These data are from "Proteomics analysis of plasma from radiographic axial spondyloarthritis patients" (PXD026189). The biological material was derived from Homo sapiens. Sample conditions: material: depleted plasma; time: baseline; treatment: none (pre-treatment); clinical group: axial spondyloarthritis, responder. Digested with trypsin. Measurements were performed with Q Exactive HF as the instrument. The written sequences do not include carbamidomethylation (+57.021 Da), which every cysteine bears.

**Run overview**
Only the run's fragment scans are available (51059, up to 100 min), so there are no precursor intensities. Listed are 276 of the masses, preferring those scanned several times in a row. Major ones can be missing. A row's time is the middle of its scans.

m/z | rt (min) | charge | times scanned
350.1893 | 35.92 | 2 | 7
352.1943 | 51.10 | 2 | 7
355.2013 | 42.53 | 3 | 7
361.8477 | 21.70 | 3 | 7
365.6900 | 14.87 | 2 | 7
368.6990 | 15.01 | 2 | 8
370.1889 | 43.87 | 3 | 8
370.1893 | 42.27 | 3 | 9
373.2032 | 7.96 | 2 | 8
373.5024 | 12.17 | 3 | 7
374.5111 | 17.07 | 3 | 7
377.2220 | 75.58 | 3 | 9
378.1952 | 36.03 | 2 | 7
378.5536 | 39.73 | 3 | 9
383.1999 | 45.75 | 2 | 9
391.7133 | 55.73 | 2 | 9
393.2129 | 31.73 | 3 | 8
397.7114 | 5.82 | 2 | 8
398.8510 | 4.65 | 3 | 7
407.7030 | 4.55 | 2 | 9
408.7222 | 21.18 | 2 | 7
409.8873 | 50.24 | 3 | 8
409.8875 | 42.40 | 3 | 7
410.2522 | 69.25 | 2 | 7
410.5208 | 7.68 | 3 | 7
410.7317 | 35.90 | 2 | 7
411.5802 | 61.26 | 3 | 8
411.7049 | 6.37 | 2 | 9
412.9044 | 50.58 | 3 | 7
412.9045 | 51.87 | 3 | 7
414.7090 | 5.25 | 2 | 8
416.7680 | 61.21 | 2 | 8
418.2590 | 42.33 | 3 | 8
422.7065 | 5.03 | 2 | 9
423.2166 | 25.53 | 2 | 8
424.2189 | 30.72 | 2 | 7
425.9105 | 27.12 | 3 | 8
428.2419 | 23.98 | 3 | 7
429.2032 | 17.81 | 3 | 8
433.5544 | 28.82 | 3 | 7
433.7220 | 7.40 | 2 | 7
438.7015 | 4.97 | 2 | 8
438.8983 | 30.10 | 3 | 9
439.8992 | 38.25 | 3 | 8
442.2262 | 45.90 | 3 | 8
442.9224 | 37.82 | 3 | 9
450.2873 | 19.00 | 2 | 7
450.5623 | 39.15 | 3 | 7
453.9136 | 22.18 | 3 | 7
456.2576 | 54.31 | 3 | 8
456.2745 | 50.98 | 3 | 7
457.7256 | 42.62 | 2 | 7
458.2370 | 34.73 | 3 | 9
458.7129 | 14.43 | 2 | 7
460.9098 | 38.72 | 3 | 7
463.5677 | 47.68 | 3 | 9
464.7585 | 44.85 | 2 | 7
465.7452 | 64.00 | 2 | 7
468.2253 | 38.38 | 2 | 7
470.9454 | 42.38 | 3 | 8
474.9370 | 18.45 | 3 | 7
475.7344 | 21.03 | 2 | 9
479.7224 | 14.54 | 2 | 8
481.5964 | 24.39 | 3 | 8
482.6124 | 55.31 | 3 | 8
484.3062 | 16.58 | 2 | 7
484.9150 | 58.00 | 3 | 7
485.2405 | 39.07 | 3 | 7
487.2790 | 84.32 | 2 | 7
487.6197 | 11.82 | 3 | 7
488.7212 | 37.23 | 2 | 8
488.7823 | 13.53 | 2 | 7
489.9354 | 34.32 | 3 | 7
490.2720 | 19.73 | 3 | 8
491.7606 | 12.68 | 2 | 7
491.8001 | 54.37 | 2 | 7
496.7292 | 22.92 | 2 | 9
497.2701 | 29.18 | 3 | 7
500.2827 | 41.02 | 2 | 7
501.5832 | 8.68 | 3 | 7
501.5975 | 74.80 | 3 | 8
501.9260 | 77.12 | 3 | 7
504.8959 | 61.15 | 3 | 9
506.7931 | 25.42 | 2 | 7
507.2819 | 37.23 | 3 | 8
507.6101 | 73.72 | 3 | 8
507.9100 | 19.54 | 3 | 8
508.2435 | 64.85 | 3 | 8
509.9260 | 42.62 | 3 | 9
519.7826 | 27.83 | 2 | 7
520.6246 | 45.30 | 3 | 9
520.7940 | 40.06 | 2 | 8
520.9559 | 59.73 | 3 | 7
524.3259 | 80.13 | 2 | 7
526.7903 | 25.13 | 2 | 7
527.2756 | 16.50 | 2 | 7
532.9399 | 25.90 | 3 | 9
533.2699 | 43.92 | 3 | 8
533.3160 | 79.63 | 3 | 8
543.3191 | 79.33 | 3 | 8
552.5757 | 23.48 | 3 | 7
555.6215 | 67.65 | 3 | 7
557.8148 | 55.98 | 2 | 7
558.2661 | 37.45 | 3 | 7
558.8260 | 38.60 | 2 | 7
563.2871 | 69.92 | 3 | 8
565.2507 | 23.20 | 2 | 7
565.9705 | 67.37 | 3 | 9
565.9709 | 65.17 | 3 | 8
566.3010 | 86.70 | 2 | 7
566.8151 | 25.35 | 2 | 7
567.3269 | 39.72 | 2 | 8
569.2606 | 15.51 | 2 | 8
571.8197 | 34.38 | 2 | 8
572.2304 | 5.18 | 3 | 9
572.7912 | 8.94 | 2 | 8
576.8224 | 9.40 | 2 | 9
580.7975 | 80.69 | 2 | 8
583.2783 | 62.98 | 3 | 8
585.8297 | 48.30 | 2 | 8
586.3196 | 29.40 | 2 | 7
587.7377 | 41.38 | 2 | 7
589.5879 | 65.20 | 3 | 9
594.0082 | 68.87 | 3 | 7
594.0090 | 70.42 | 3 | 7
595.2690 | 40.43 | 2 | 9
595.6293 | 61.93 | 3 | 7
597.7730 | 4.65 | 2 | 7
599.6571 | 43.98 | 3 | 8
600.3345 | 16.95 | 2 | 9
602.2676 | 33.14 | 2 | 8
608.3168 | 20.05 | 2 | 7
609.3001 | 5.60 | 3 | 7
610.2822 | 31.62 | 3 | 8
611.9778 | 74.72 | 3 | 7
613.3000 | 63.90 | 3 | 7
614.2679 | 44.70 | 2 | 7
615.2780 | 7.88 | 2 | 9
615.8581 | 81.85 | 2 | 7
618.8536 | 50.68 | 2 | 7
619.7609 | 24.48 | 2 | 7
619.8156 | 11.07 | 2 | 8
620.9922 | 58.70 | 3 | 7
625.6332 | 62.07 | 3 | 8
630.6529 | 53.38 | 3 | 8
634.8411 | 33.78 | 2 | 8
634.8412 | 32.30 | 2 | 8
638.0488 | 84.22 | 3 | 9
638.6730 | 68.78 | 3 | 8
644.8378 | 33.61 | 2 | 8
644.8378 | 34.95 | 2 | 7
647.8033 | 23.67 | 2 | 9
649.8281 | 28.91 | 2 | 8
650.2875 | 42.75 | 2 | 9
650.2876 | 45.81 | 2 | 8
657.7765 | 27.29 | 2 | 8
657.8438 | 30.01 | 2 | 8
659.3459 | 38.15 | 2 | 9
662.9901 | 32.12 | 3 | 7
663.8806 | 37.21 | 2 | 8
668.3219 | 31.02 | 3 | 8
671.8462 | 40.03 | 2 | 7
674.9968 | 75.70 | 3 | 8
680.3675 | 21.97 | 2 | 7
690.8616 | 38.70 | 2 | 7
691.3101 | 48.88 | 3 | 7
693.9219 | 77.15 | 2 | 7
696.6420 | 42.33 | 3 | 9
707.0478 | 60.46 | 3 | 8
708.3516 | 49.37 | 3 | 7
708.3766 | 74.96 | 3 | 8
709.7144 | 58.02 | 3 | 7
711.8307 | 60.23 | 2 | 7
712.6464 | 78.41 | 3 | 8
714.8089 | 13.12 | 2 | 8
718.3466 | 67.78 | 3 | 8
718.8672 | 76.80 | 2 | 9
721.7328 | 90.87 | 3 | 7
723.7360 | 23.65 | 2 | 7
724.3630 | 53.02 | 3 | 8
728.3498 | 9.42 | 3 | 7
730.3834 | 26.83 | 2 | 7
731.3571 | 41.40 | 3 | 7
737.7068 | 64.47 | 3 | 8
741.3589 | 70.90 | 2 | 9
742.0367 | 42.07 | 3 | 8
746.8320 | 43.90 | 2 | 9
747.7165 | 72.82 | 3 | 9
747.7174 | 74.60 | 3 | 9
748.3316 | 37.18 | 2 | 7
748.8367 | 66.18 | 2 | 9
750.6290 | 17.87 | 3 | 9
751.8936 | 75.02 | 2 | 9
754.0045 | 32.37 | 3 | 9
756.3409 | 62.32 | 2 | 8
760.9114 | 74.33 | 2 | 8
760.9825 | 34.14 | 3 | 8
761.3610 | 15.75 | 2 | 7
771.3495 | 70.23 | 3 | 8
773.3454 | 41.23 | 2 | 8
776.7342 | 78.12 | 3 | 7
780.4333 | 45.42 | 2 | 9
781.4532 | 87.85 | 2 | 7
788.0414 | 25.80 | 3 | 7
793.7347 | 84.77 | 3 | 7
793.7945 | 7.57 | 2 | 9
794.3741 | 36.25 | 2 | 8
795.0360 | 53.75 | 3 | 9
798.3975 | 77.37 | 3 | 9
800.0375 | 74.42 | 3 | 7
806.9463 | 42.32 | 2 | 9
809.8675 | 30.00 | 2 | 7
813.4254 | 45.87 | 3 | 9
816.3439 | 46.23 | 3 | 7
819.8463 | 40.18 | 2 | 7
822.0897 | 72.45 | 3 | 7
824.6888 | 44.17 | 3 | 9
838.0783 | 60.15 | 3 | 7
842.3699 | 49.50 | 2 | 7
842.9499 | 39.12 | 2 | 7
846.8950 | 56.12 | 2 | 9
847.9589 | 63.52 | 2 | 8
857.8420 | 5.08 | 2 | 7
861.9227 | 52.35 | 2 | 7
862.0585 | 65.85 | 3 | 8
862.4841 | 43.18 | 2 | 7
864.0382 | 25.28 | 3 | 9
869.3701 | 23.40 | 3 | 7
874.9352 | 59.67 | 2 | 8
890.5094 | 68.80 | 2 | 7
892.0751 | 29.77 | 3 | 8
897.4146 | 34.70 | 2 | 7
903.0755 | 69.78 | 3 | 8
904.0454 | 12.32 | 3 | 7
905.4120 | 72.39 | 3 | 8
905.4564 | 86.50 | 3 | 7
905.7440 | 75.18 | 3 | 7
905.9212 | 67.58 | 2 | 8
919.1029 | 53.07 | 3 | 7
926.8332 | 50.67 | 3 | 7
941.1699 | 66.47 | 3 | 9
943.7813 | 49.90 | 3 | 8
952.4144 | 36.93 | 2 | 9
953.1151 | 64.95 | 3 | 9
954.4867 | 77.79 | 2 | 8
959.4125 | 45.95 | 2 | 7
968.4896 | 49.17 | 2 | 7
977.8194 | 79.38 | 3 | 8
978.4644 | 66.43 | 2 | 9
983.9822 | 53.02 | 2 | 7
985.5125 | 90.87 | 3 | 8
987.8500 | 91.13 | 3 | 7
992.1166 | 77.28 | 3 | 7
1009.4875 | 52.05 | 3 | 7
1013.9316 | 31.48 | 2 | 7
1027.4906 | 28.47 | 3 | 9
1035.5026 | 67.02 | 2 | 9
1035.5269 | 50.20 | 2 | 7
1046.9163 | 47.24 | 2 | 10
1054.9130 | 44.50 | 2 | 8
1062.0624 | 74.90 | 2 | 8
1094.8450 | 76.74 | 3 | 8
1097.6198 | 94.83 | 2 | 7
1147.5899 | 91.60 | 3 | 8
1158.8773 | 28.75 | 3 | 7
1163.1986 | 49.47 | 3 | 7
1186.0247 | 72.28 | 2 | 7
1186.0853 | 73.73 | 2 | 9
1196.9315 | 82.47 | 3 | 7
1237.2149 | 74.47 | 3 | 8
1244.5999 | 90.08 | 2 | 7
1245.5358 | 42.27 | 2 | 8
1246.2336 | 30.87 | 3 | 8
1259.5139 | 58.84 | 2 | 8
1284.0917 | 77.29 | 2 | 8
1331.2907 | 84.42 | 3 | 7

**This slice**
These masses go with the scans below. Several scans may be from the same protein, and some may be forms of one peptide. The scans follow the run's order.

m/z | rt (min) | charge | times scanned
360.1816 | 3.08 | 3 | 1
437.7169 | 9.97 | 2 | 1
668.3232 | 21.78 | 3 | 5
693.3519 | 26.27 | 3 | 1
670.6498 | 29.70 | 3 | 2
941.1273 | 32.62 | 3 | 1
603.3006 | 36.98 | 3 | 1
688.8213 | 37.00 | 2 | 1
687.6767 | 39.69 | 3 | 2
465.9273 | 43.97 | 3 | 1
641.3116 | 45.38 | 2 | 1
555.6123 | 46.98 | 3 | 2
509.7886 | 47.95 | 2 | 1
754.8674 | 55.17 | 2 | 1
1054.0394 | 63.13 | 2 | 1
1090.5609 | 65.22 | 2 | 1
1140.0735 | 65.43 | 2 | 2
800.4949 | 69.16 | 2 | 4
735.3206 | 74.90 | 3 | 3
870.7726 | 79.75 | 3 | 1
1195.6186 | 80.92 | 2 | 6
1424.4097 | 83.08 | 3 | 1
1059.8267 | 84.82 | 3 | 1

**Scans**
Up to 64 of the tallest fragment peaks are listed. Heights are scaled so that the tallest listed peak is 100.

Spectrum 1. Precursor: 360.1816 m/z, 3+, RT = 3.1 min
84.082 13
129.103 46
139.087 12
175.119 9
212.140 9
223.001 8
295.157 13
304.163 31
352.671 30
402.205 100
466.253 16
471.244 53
Fragment assignments:
175.12	y1 +R
304.16	y2 +E
295.16	y4++ +RE
352.67	y5++ +D
402.21	y6++ +V
466.25	y7++ +K
212.14	b2-CH4SO
84.08	K-NH3 immonium
Top hit: M(+15.99)KVDREER (confident, 99%)

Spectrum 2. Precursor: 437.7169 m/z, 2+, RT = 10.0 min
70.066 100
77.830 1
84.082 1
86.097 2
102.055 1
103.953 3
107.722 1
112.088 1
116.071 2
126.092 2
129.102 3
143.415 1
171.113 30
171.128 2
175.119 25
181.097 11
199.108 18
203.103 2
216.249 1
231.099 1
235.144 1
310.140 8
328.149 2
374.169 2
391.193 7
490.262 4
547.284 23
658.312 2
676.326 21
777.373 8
Fragment assignments:
175.12	y1 +R
391.19	y3 +TD
490.26	y4 +V
547.28	y5 +G
676.33	y6 +E
777.37	y7 +T
199.11	b2 +PT
328.15	b3 +E
374.17	y3-NH3
658.31	y6-H2O
181.10	b2-H2O
310.14	b3-H2O
171.11	a2
203.10	internal TE-CO
231.10	internal TE
70.07	P immonium
102.06	E immonium
112.09	R-NH3 immonium
Top hit: PTEGVTDR (confident, 99%)

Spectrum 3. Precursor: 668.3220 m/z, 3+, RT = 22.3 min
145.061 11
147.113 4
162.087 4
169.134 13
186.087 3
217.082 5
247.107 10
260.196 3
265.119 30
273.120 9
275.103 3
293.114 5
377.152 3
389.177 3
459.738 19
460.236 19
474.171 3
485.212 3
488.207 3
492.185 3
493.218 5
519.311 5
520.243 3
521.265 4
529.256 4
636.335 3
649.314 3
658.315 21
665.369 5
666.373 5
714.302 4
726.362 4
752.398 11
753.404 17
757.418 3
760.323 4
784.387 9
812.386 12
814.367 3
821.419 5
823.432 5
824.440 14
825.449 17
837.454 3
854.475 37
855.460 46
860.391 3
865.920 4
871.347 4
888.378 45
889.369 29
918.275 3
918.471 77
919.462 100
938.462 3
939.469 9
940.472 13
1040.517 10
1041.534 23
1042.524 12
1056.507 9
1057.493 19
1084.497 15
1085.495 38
Fragment assignments:
147.11	y1 +K
260.20	y2 +L
636.34	y5 +QM(+15.99)T
821.42	y7 +GQ
918.47	y8 +P
459.74	y8++
865.92	y15++
145.06	b2 +SG
273.12	b3 +Q
760.32	b7
889.37	b8 +Q(+0.98)
1085.50	b10 +PV
757.42	y7-CH4SO
854.48	y8-CH4SO
871.35	b8-H2O
1057.49	a10
377.15	internal QM(+15.99)T
488.21	internal SEDR
460.24	y8++ 13C
Top hit: SGQSEDRQ(+0.98)PVPGQQM(+15.99)TLK (possible, 60%) or SGQSEDRQPVPGQQM(+15.99)TLK at M+1 (unlikely, 15%) or SGQSEDRQPVPGQ(+0.98)QM(+15.99)TLK (unlikely, 5%)

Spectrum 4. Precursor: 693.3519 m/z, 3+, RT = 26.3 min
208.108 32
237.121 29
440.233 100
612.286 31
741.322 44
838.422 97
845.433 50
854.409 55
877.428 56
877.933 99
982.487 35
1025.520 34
Fragment assignments:
440.23	y4
612.29	y6 +GD
741.32	y7 +E
854.41	y8 +I
982.49	y9 +K
877.43	y16++
845.43	y16-CH4SO++
208.11	b2-H2O
877.93	y16++ 13C
Top hit: QPVPGQQM(+15.99)TLKIEGDHGAR (probable, 90%)

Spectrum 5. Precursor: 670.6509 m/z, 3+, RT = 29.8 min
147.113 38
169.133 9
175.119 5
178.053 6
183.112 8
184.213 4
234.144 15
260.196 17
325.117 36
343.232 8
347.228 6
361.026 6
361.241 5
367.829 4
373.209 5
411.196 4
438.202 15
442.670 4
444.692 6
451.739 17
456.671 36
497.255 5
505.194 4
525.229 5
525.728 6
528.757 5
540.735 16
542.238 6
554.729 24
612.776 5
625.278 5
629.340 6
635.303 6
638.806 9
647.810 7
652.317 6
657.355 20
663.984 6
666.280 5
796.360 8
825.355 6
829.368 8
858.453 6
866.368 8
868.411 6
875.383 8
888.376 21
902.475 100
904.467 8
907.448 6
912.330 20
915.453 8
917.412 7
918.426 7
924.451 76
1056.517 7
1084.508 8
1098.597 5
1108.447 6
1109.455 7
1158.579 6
Fragment assignments:
147.11	y1 +K
260.20	y2 +L
361.24	y3 +T
902.48	y8
451.74	y8++
1098.60	y10 +PV
912.33	b8
456.67	b8++
505.19	b9++ +P
1108.45	b10 +V
554.73	b10++
825.36	b15++
343.23	y3-H2O
924.45	y16-H2O++
411.20	internal PGQQ
542.24	internal PGQQM
1109.46	b10 13C
Top hit: SGQSEDRQPVPGQQMTLK plus an aluminium ion in place of three protons (+23.958 Da), site not determined (possible, 40%)

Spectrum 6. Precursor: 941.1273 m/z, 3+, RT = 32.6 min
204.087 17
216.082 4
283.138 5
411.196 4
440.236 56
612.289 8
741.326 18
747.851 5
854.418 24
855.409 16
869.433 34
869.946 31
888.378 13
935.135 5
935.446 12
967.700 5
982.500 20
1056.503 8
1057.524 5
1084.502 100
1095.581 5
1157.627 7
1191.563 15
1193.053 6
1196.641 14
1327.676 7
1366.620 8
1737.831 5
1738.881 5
Against scan 4, the neutral mass is about 743.33 Da heavier. The peaks in common include that scan's y4, y6, y7, y8 and y9.
Fragment assignments:
440.24	y4
612.29	y6 +GD
741.33	y7 +E
854.42	y8 +I
982.50	y9 +K
1095.58	y10 +L
1196.64	y11 +T
1327.68	y12 +M
869.43	y16++
888.38	b8
1084.50	b10 +PV
1366.62	b13 +PGQ
747.85	b14++ +Q
1191.56	b22++
1056.50	a10
935.14	precursor-H2O+++
935.45	precursor-NH3+++
283.14	internal PGQ
411.20	internal PGQQ
Top hit: SGQSEDRQPVPGQQMTLKIEGDHGAR (probable, 90%)

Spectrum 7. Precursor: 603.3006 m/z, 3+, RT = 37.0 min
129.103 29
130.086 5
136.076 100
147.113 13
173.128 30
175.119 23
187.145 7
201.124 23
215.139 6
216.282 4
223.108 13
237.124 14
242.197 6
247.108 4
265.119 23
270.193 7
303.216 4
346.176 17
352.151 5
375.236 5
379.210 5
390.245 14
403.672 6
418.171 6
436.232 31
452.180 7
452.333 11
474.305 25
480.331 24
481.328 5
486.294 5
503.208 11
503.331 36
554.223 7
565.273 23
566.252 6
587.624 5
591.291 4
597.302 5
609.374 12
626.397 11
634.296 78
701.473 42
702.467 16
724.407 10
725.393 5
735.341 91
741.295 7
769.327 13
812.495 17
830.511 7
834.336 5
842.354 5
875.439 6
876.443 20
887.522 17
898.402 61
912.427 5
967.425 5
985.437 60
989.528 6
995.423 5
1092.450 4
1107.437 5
Fragment assignments:
147.11	y1 +K
303.22	y2 +R
390.25	y3 +S
503.33	y4 +L
701.47	y6 +VV
830.51	y7 +E
270.19	b2 +RI
480.33	b4 +PI
609.37	b5 +E
834.34	b7 +D(+52.91)G
1107.44	b10 +SGE
554.22	b10++
129.10	y1-H2O
130.09	y1-NH3
812.50	y7-H2O
175.12	b3-H2O++
452.18	b8-H2O++
242.20	a2
452.33	a4
597.30	precursor-H2O+++
Top hit: RIPIEDGSGEVVLSRK plus an iron(III) ion in place of three protons (+52.911 Da), site not determined (probable, 90%)

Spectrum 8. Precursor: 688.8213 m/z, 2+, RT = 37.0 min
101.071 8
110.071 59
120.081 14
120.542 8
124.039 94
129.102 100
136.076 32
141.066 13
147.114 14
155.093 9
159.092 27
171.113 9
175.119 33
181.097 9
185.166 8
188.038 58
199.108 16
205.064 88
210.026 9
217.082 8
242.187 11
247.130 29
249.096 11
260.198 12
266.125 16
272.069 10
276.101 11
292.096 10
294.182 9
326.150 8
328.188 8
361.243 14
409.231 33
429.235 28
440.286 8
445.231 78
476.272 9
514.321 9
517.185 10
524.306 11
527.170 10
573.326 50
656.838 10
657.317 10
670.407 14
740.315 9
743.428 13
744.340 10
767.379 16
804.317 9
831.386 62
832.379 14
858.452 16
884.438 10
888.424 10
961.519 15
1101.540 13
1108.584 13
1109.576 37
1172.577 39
Fragment assignments:
247.13	y2 +ID
445.23	y4 +PT
573.33	y5 +K
743.43	y7 +GL
858.45	y8 +D
1101.54	y10 +DQ
1172.58	y11 +A
205.06	b2 +GM(+15.99)
276.10	b3 +A
804.32	b8
141.07	b2-CH4SO
740.32	b8-CH4SO
440.29	internal LKPT
101.07	Q immonium
Top hit: GM(+15.99)ADQDGLKPTID (confident, 99%)

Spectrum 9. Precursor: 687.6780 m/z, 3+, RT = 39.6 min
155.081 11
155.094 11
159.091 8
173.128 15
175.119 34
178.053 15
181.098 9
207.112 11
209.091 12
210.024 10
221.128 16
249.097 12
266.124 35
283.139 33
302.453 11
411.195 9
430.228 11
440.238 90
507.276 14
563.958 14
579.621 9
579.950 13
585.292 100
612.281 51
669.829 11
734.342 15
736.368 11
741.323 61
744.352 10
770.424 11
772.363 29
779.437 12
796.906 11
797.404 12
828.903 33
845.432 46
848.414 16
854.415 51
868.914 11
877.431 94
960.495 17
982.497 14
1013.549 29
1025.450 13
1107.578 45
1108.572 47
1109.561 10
Compared with scan 4, the neutral mass is about 17.02 Da lighter. The peaks in common include that scan's y4, y6, y7, y8, y9 and y16++.
Fragment assignments:
175.12	y1 +R
440.24	y4 +HGA
612.28	y6 +GD
741.32	y7 +E
854.42	y8 +I
982.50	y9 +K
736.37	y13++
828.90	y15++ +GQ
877.43	y16++ +P
585.29	y16+++
209.09	b2 +(-17.03)-QP
796.91	y15-CH4SO++
845.43	y16-CH4SO++
868.91	y16-NH3++
181.10	a2
155.08	internal PG
266.12	internal HGA
283.14	internal PGQ
411.20	internal PGQQ
797.40	y15-CH4SO++ 13C
Top hit: (-17.03)-QPVPGQQM(+15.99)TLKIEGDHGAR (confident, 99%)

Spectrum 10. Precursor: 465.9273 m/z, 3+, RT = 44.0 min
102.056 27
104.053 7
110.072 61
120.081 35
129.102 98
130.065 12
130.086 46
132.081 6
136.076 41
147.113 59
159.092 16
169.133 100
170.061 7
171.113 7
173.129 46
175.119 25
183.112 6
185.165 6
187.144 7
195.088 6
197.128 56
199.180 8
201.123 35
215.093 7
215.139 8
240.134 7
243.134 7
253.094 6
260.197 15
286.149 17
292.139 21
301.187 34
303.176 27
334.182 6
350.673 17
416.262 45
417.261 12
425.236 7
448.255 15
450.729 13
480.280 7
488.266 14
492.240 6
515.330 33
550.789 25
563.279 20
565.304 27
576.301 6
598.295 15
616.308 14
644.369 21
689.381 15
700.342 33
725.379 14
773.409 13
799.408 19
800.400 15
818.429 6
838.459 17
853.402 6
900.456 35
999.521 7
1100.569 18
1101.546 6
Fragment assignments:
147.11	y1 +K
301.19	y3 +PG
448.26	y4 +F
563.28	y5 +D
700.34	y6 +H
350.67	y6++
799.41	y7 +V
900.46	y8 +T
450.73	y8++
999.52	y9 +V
1100.57	y10 +T
550.79	y10++
197.13	b2 +VP
129.10	y1-H2O
130.09	y1-NH3
169.13	a2
173.13	internal VT-CO
183.11	internal VT-H2O
201.12	internal VT
253.09	internal HD
110.07	H immonium
120.08	F immonium
Top hit: VPVTVTVHDFPGK (confident, 99%)

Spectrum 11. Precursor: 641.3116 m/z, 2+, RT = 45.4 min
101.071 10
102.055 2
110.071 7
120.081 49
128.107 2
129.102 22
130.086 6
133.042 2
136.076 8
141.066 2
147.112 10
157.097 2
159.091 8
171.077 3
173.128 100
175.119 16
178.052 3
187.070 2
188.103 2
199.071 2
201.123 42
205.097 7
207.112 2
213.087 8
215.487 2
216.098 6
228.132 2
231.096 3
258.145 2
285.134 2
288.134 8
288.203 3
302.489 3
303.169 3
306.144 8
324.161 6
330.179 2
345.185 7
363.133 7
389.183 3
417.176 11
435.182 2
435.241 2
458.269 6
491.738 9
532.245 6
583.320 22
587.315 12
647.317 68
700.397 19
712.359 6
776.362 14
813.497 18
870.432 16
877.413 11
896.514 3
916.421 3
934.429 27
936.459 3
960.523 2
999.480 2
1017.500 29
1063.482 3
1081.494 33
Fragment assignments:
175.12	y1 +R
288.20	y2 +I
435.24	y3 +M(+15.99)
647.32	y5 +PD
324.16	y5++
776.36	y6 +E
877.41	y7 +T
934.43	y8 +G
1081.49	y9 +F
201.12	b2 +TV
583.32	y5-CH4SO
712.36	y6-CH4SO
870.43	y8-CH4SO
916.42	y8-H2O
1017.50	y9-CH4SO
1063.48	y9-H2O
330.18	b3-H2O
173.13	a2
205.10	internal FG
213.09	internal PD
231.10	internal TE
288.13	internal FGT-H2O
306.14	internal FGT
102.06	E immonium
120.08	F immonium
Top hit: TVFGTEPDM(+15.99)IR (confident, 99%)

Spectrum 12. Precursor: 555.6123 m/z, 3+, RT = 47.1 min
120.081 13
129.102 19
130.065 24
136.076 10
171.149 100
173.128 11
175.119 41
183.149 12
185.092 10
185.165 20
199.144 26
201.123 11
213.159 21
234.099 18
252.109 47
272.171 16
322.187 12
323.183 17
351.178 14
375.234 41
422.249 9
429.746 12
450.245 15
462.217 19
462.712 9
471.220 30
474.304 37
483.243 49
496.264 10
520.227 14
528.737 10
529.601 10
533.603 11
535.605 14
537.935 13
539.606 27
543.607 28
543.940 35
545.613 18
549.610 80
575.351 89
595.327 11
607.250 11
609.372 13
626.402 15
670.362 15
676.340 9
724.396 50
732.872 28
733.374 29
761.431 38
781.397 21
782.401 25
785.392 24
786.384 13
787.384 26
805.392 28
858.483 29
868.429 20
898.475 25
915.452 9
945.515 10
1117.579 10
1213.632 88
Fragment assignments:
175.12	y1 +R
375.23	y3 +LS
474.30	y4 +V
471.22	y9++
528.74	y10++ +D
609.37	b5
724.40	b6 +D
462.22	y9-H2O++
462.71	y9-NH3++
520.23	y10-NH3++
549.61	precursor-H2O+++
Top hit: RIPIEDGSGEVVLSR and a calcium ion in place of two protons (+37.947 Da), position not fixed by the fragments (possible, 40%)

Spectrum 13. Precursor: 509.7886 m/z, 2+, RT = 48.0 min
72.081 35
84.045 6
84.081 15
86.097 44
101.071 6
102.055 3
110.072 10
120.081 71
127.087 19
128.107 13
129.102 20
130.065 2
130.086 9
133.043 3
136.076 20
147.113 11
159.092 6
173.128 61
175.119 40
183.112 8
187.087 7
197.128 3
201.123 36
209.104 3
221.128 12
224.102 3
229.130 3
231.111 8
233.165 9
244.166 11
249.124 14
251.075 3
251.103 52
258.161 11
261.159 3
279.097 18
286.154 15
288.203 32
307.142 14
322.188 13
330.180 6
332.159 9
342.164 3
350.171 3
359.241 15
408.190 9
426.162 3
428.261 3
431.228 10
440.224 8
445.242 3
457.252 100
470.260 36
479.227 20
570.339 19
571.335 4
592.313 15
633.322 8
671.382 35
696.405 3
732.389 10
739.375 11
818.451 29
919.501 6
Fragment assignments:
175.12	y1 +R
457.25	y4 +PAN
229.13	y4++
570.34	y5 +I
671.38	y6 +T
818.45	y7 +F
919.50	y8 +T
201.12	b2 +VT
440.22	y4-NH3
183.11	b2-H2O
330.18	b3-H2O
431.23	b4-H2O
173.13	a2
221.13	internal TF-CO
231.11	internal TF-H2O
249.12	internal TF
332.16	internal TFT-H2O
350.17	internal TFT
72.08	V immonium
86.10	L/I immonium
120.08	F immonium
Top hit: VTFTIPANR (confident, 99%)

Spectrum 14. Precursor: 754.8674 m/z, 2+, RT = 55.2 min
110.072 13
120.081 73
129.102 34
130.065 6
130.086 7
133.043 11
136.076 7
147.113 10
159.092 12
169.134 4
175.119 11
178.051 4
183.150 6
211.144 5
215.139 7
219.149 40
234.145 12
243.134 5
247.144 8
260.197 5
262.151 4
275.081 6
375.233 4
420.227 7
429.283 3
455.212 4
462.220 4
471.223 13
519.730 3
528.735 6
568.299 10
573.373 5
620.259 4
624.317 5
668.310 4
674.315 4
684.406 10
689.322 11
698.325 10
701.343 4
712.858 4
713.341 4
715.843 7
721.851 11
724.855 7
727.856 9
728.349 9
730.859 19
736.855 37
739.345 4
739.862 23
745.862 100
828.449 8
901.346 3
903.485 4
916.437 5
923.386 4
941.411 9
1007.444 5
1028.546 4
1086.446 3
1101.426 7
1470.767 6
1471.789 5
Fragment assignments:
175.12	y1 +R
262.15	y2 +S
375.23	y3 +L
573.37	y5 +VV
903.49	y9
528.74	y10++ +D(+37.95)
698.33	y13++ +PIE
211.14	b2 +IP
684.41	y6-H2O
519.73	y10-H2O++
689.32	y13-H2O++
183.15	a2
745.86	precursor-H2O++
Top hit: IPIEDGSGEVVLSR plus a calcium ion in place of two protons (+37.947 Da), site not determined (likely, 70%)

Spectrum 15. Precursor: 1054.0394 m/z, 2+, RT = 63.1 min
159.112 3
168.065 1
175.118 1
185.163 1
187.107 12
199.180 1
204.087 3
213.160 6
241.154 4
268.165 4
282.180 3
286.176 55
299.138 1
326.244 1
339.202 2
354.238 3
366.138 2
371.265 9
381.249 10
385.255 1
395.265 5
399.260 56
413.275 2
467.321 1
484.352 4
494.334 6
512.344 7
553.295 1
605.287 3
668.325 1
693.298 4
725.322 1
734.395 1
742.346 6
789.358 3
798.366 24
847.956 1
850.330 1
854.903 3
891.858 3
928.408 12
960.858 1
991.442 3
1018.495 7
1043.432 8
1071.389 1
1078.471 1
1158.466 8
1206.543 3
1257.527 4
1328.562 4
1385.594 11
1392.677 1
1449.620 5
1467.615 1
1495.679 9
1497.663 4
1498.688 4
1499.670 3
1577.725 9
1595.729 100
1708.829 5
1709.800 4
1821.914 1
Fragment assignments:
605.29	y5
742.35	y6 +H
928.41	y8 +GE
1043.43	y9 +D
1158.47	y10 +D
1257.53	y11 +V
1328.56	y12 +A
1385.59	y13 +G
693.30	y13++
1498.69	y14 +L
1595.73	y15 +P
798.37	y15++
1708.83	y16 +I
854.90	y16++
1821.91	y17 +L
187.11	b2 +SV
286.18	b3 +V
399.26	b4 +L
512.34	b5 +I
725.32	y6-NH3
1577.73	y15-H2O
789.36	y15-H2O++
268.17	b3-H2O
381.25	b4-H2O
494.33	b5-H2O
159.11	a2
371.27	a4
484.35	a5
185.16	internal VL-CO
213.16	internal VL
326.24	internal VLI
339.20	internal PLGA
553.30	internal PLGAVD
Top hit: SVVLIPLGAVDDGEHSQNEK (confident, 99%)

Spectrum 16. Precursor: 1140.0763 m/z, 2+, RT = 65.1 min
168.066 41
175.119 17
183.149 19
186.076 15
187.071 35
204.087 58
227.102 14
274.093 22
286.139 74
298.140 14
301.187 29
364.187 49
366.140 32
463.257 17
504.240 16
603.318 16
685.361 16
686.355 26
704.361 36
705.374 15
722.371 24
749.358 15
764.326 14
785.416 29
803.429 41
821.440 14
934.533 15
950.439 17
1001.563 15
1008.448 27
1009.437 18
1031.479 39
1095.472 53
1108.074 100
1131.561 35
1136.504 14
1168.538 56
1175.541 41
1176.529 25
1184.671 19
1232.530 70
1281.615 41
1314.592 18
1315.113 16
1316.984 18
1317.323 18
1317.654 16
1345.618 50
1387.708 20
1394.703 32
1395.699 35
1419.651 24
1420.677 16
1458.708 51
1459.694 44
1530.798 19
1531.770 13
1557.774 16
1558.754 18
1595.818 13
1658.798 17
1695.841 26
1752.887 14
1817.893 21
Fragment assignments:
175.12	y1 +R
749.36	y6
1008.45	y9 +GSD
1095.47	y10 +S
1232.53	y11 +H
1345.62	y12 +L
1458.71	y13 +I
1557.77	y14 +V
1658.80	y15 +T
364.19	b3 +SLY
463.26	b4 +V
722.37	b7 +SAT
821.44	b8 +V
934.53	b9 +I
1184.67	b11 +LH
1530.80	b15
685.36	y6-CH4SO
1031.48	y10-CH4SO
1168.54	y11-CH4SO
1281.62	y12-CH4SO
1394.70	y13-CH4SO
1752.89	y17-CH4SO
603.32	b6-H2O
704.36	b7-H2O
803.43	b8-H2O
1108.07	precursor-CH4SO++
1131.56	precursor-NH3++
1395.70	y13-CH4SO 13C
Top hit: SLYVSATVILHSGSDM(+15.99)VQAER (confident, 99%)

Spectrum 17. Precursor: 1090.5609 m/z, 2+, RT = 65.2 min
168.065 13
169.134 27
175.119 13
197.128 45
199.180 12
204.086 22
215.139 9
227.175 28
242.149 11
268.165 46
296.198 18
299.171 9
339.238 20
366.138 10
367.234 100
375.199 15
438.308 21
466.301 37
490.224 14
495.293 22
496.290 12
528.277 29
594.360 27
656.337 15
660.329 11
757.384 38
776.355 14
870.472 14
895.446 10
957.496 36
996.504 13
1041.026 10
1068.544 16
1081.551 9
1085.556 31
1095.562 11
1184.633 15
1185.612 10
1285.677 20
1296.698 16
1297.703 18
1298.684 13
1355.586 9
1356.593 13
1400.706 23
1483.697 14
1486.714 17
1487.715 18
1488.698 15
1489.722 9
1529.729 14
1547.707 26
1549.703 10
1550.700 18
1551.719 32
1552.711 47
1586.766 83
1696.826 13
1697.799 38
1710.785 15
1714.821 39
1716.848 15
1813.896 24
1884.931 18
Fragment assignments:
528.28	y6
656.34	y7 +Q
757.38	y8 +T
870.47	y9 +L
957.50	y10 +S
1085.56	y11 +Q
1184.63	y12 +V
1285.68	y13 +T
1400.71	y14 +D
1529.73	y15 +E
1586.77	y16 +G
1714.82	y17 +Q
1813.90	y18 +V
1884.93	y19 +A
1041.03	y21++ +PV
197.13	b2 +VP
296.20	b3 +V
367.23	b4 +A
466.30	b5 +V
594.36	b6 +Q
895.45	b9 +GED
996.50	b10 +T
1095.56	b11 +V
1068.54	y11-NH3
1696.83	y17-H2O
1697.80	y17-NH3
169.13	a2
339.24	a4
438.31	a5
1081.55	precursor-H2O++
215.14	internal LT
268.17	internal PVA
299.17	internal AVQ
495.29	internal PVAVQ
Top hit: VPVAVQGEDTVQSLTQGD(-18.01)GVAK (probable, 85%)

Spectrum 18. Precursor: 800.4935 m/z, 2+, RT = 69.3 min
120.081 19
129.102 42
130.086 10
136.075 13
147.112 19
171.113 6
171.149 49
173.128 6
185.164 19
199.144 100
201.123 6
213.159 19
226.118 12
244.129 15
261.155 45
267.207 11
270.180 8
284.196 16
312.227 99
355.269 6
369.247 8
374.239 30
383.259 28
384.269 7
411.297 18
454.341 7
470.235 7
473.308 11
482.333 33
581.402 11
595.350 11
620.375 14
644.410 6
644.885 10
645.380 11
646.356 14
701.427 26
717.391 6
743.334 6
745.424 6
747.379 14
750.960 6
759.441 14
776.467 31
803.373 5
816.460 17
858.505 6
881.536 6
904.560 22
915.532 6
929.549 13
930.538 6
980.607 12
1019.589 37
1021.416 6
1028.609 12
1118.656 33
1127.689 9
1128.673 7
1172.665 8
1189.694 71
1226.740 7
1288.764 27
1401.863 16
Fragment assignments:
147.11	y1 +K
261.16	y2 +N
374.24	y3 +L
473.31	y4 +V
620.38	y5 +F
776.47	y7 +GV
904.56	y8 +K
1019.59	y9 +D
1118.66	y10 +V
1189.69	y11 +A
595.35	y11++
1288.76	y12 +V
644.89	y12++
701.43	y13++ +L
750.96	y14++ +V
199.14	b2 +VV
312.23	b3 +L
411.30	b4 +V
482.33	b5 +A
581.40	b6 +V
881.54	b9 +DKG
980.61	b10 +V
1127.69	b11 +F
1226.74	b12 +V
129.10	y1-H2O
130.09	y1-NH3
244.13	y2-NH3
759.44	y7-NH3
1172.67	y11-NH3
171.15	a2
454.34	a5
171.11	internal VA
185.16	internal VL-CO
213.16	internal VL
270.18	internal VAV
284.20	internal LVA
120.08	F immonium
Top hit: VVLVAVDKGVFVLNK (confident, 99%)

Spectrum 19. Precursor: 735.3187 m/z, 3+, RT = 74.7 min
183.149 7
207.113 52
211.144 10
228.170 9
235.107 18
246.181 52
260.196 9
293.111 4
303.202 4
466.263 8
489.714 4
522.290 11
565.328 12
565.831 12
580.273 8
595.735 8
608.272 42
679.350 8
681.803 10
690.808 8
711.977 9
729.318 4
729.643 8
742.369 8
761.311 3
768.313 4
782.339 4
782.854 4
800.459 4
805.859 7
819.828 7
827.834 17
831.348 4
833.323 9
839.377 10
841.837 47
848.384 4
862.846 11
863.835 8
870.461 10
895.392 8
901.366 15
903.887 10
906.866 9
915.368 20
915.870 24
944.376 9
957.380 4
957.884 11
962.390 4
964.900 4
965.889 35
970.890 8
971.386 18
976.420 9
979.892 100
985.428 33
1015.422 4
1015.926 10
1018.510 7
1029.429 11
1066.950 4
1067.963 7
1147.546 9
Fragment assignments: -
Top hit: not identified

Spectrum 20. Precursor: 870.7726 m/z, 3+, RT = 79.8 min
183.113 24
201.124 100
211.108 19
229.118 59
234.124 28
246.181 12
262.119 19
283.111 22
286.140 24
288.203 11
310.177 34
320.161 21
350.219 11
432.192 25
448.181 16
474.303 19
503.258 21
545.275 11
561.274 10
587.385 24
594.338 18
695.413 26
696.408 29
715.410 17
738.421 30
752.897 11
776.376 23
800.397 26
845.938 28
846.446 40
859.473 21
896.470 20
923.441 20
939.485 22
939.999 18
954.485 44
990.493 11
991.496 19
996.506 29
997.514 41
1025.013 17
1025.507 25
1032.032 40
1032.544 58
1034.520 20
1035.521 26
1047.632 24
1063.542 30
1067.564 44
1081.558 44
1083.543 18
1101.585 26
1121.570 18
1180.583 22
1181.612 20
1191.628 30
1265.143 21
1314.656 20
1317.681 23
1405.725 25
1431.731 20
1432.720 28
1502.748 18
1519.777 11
Fragment assignments:
288.20	y2 +LR
474.30	y4 +SV
587.39	y5 +L
1502.75	y13
1025.51	y18++
1181.61	y21++ +QAL
448.18	b4
561.27	b5 +L
1314.66	y11-NH3
Top hit: TM(+15.99)QALPYSTVGNSNNYLH(+15.99)LSVLR (unlikely, 30%) or TM(+15.99)QALP(+15.99)YSTVGNSNNYLHLSVLR (unlikely, 5%)
Positional isomers that this scan does not fully resolve.

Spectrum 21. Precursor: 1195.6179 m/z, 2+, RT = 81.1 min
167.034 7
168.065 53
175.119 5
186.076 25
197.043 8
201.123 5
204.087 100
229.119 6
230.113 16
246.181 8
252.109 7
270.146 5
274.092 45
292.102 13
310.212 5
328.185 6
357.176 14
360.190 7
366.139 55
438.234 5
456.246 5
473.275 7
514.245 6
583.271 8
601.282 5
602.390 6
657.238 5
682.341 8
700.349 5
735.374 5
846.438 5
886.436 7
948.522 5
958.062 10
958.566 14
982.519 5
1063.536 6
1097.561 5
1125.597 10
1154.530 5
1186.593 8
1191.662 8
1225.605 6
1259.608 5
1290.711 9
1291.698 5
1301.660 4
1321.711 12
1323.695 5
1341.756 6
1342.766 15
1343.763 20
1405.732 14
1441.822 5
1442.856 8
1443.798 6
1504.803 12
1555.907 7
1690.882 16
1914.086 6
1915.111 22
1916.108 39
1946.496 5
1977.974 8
Fragment assignments:
246.18	y2 +VK
602.39	y6
948.52	y9 +SCV
1063.54	y10 +D
1290.71	y12 +VK
1405.73	y13 +D
1504.80	y14 +V
1690.88	y15 +W
229.12	b2 +EV
328.19	b3 +V
514.25	b5 +AD
601.28	b6 +S
700.35	b7 +V
886.44	b8 +W
583.27	b6-H2O
682.34	b7-H2O
201.12	a2
1186.59	precursor-H2O++
Top hit: EVVADSVWVDVKDSCVGSLVVK (confident, 99%)

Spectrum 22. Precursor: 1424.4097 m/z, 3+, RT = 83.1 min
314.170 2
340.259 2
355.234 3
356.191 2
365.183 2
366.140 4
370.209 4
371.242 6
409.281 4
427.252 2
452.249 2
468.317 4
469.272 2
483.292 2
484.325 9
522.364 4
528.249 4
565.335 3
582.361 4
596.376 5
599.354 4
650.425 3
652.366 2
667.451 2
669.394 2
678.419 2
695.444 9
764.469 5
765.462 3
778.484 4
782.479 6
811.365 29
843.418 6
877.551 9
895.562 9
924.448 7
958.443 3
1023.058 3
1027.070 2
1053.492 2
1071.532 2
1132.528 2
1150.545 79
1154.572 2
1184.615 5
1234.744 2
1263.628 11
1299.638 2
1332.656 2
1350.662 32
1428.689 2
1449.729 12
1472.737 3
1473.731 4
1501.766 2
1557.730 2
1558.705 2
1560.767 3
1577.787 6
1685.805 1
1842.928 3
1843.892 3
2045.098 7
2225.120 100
Fragment assignments:
340.26	b3 +LLL
468.32	b4 +Q
596.38	b5 +Q
695.44	b6 +V
782.48	b7 +S
895.56	b8 +L
678.42	b6-NH3
764.47	b7-H2O
877.55	b8-H2O
667.45	a6
Top hit: LLLQQVSLPEVPGEYSM(+15.99)SVTGEGCVYLQTSLKYNILPK at M+1 (unlikely, 25%) or LLLQQVSLPEVP(+15.99)GEYSMSVTGEGCVYLQTSLKYNILPK at M+1 (unlikely, 20%) or LLLQQVSLPEVPGEYSMSVTGEGCVYLQTSLKYNILP(+15.99)K at M+1 (unlikely, 10%)
Positional isomers that this scan does not fully resolve.

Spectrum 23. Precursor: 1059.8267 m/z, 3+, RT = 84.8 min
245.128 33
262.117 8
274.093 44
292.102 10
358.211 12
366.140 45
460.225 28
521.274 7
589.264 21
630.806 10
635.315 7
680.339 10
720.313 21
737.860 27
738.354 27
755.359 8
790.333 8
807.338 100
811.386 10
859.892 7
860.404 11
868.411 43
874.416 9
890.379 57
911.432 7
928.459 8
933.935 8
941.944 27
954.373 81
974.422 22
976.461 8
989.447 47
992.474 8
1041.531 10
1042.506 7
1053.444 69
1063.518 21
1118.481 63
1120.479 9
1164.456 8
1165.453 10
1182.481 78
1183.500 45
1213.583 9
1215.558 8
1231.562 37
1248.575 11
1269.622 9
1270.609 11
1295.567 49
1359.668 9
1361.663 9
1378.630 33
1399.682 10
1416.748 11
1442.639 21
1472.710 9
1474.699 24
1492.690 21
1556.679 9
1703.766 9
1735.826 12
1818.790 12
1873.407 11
Fragment assignments:
460.23	y4
589.26	y5 +E
720.31	y6 +M
807.34	y7 +S
954.37	y8 +M(+15.99)
1053.44	y9 +V
1182.48	y10 +E
1295.57	y11 +L
1442.64	y12 +F
1556.68	y13 +N
1703.77	y14 +F
1818.79	y15 +D
245.13	b2 +FP
358.21	b3 +L
521.27	b4 +Y
635.32	b5 +N
630.81	b11++
1359.67	b12 +V
680.34	b12++
1474.70	b13 +D
737.86	b13++
811.39	b14++ +F
1735.83	b15 +N
868.41	b15++
941.94	b16++ +F
890.38	y8-CH4SO
989.45	y9-CH4SO
1118.48	y10-CH4SO
1164.46	y10-H2O
1165.45	y10-NH3
1231.56	y11-CH4SO
1378.63	y12-CH4SO
992.47	b9-NH3
859.89	b15-NH3++
262.12	internal FN
Top hit: FPLYNLGFGHNVDFNFLEVM(+15.99)SMENNGR (confident, 99%)

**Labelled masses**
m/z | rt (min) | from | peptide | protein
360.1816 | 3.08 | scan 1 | M(+15.99)KVDREER | ITIH1
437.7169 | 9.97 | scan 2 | PTEGVTDR | ITIH1
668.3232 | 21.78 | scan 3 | SGQSEDRQ(+0.98)PVPGQQM(+15.99)TLK (uncertain) | C3, if the peptide is right
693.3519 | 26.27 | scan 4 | QPVPGQQM(+15.99)TLKIEGDHGAR | C3
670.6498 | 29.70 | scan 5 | SGQSEDRQPVPGQQMTLK + an aluminium ion in place of three protons (+23.958 Da) (site open) (only a guess) | C3, if the peptide is right
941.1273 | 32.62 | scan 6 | SGQSEDRQPVPGQQMTLKIEGDHGAR | C3
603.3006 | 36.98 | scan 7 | RIPIEDGSGEVVLSRK, carrying an iron(III) ion in place of three protons (+52.911 Da) at an undetermined site | C3
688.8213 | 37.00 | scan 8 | GM(+15.99)ADQDGLKPTID | ITIH1
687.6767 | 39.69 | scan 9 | (-17.03)-QPVPGQQM(+15.99)TLKIEGDHGAR | C3
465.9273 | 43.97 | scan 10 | VPVTVTVHDFPGK | C3
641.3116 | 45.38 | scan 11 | TVFGTEPDM(+15.99)IR | CNDP1
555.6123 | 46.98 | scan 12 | RIPIEDGSGEVVLSR with a calcium ion in place of two protons (+37.947 Da) (unlocalised) (only a guess) | C3, if the peptide is right
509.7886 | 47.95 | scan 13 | VTFTIPANR | C3
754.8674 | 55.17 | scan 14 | IPIEDGSGEVVLSR + a calcium ion in place of two protons (+37.947 Da) (site open) (uncertain) | C3, if the peptide is right
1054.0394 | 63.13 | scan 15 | SVVLIPLGAVDDGEHSQNEK | CNDP1
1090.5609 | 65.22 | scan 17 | VPVAVQGEDTVQSLTQGD(-18.01)GVAK | C3
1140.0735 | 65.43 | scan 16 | SLYVSATVILHSGSDM(+15.99)VQAER | C3
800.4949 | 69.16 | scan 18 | VVLVAVDKGVFVLNK | C3
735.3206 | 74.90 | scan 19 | unassigned | -
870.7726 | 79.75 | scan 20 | TM(+15.99)QALPYSTVGNSNNYLH(+15.99)LSVLR (only a guess) | C3, if the peptide is right
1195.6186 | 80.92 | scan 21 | EVVADSVWVDVKDSCVGSLVVK | C3
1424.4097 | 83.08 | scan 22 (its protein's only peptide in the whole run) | LLLQQVSLPEVPGEYSM(+15.99)SVTGEGCVYLQTSLKYNILPK at M+1 (only a guess) | A2M of Bos taurus, a contaminant, if the peptide is right (rests on one peptide)
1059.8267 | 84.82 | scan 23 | FPLYNLGFGHNVDFNFLEVM(+15.99)SMENNGR | ITIH1

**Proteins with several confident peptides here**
- Scans 1, 2, 8 and 23: 4 peptides of Inter-alpha-trypsin inhibitor heavy chain H1 (ITIH1, P19827). These scans cover residues 406-413, 428-454, 579-586 and 613-625 of its 911 residues.
- Scans 4, 6, 7, 9, 10, 13, 16, 17, 18 and 21: 9 peptides of Complement C3 (C3, P01024). These scans cover residues 53-65, 86-94, 290-305, 323-343, 387-408 and 545-607 of its 1663 residues. Scans 3, 5, 12, 14 and 20 may belong here too.
- Scans 11 and 15: 2 peptides of Beta-Ala-His dipeptidase (CNDP1, Q96KN2). These scans cover residues 436-446 and 464-483 of its 507 residues.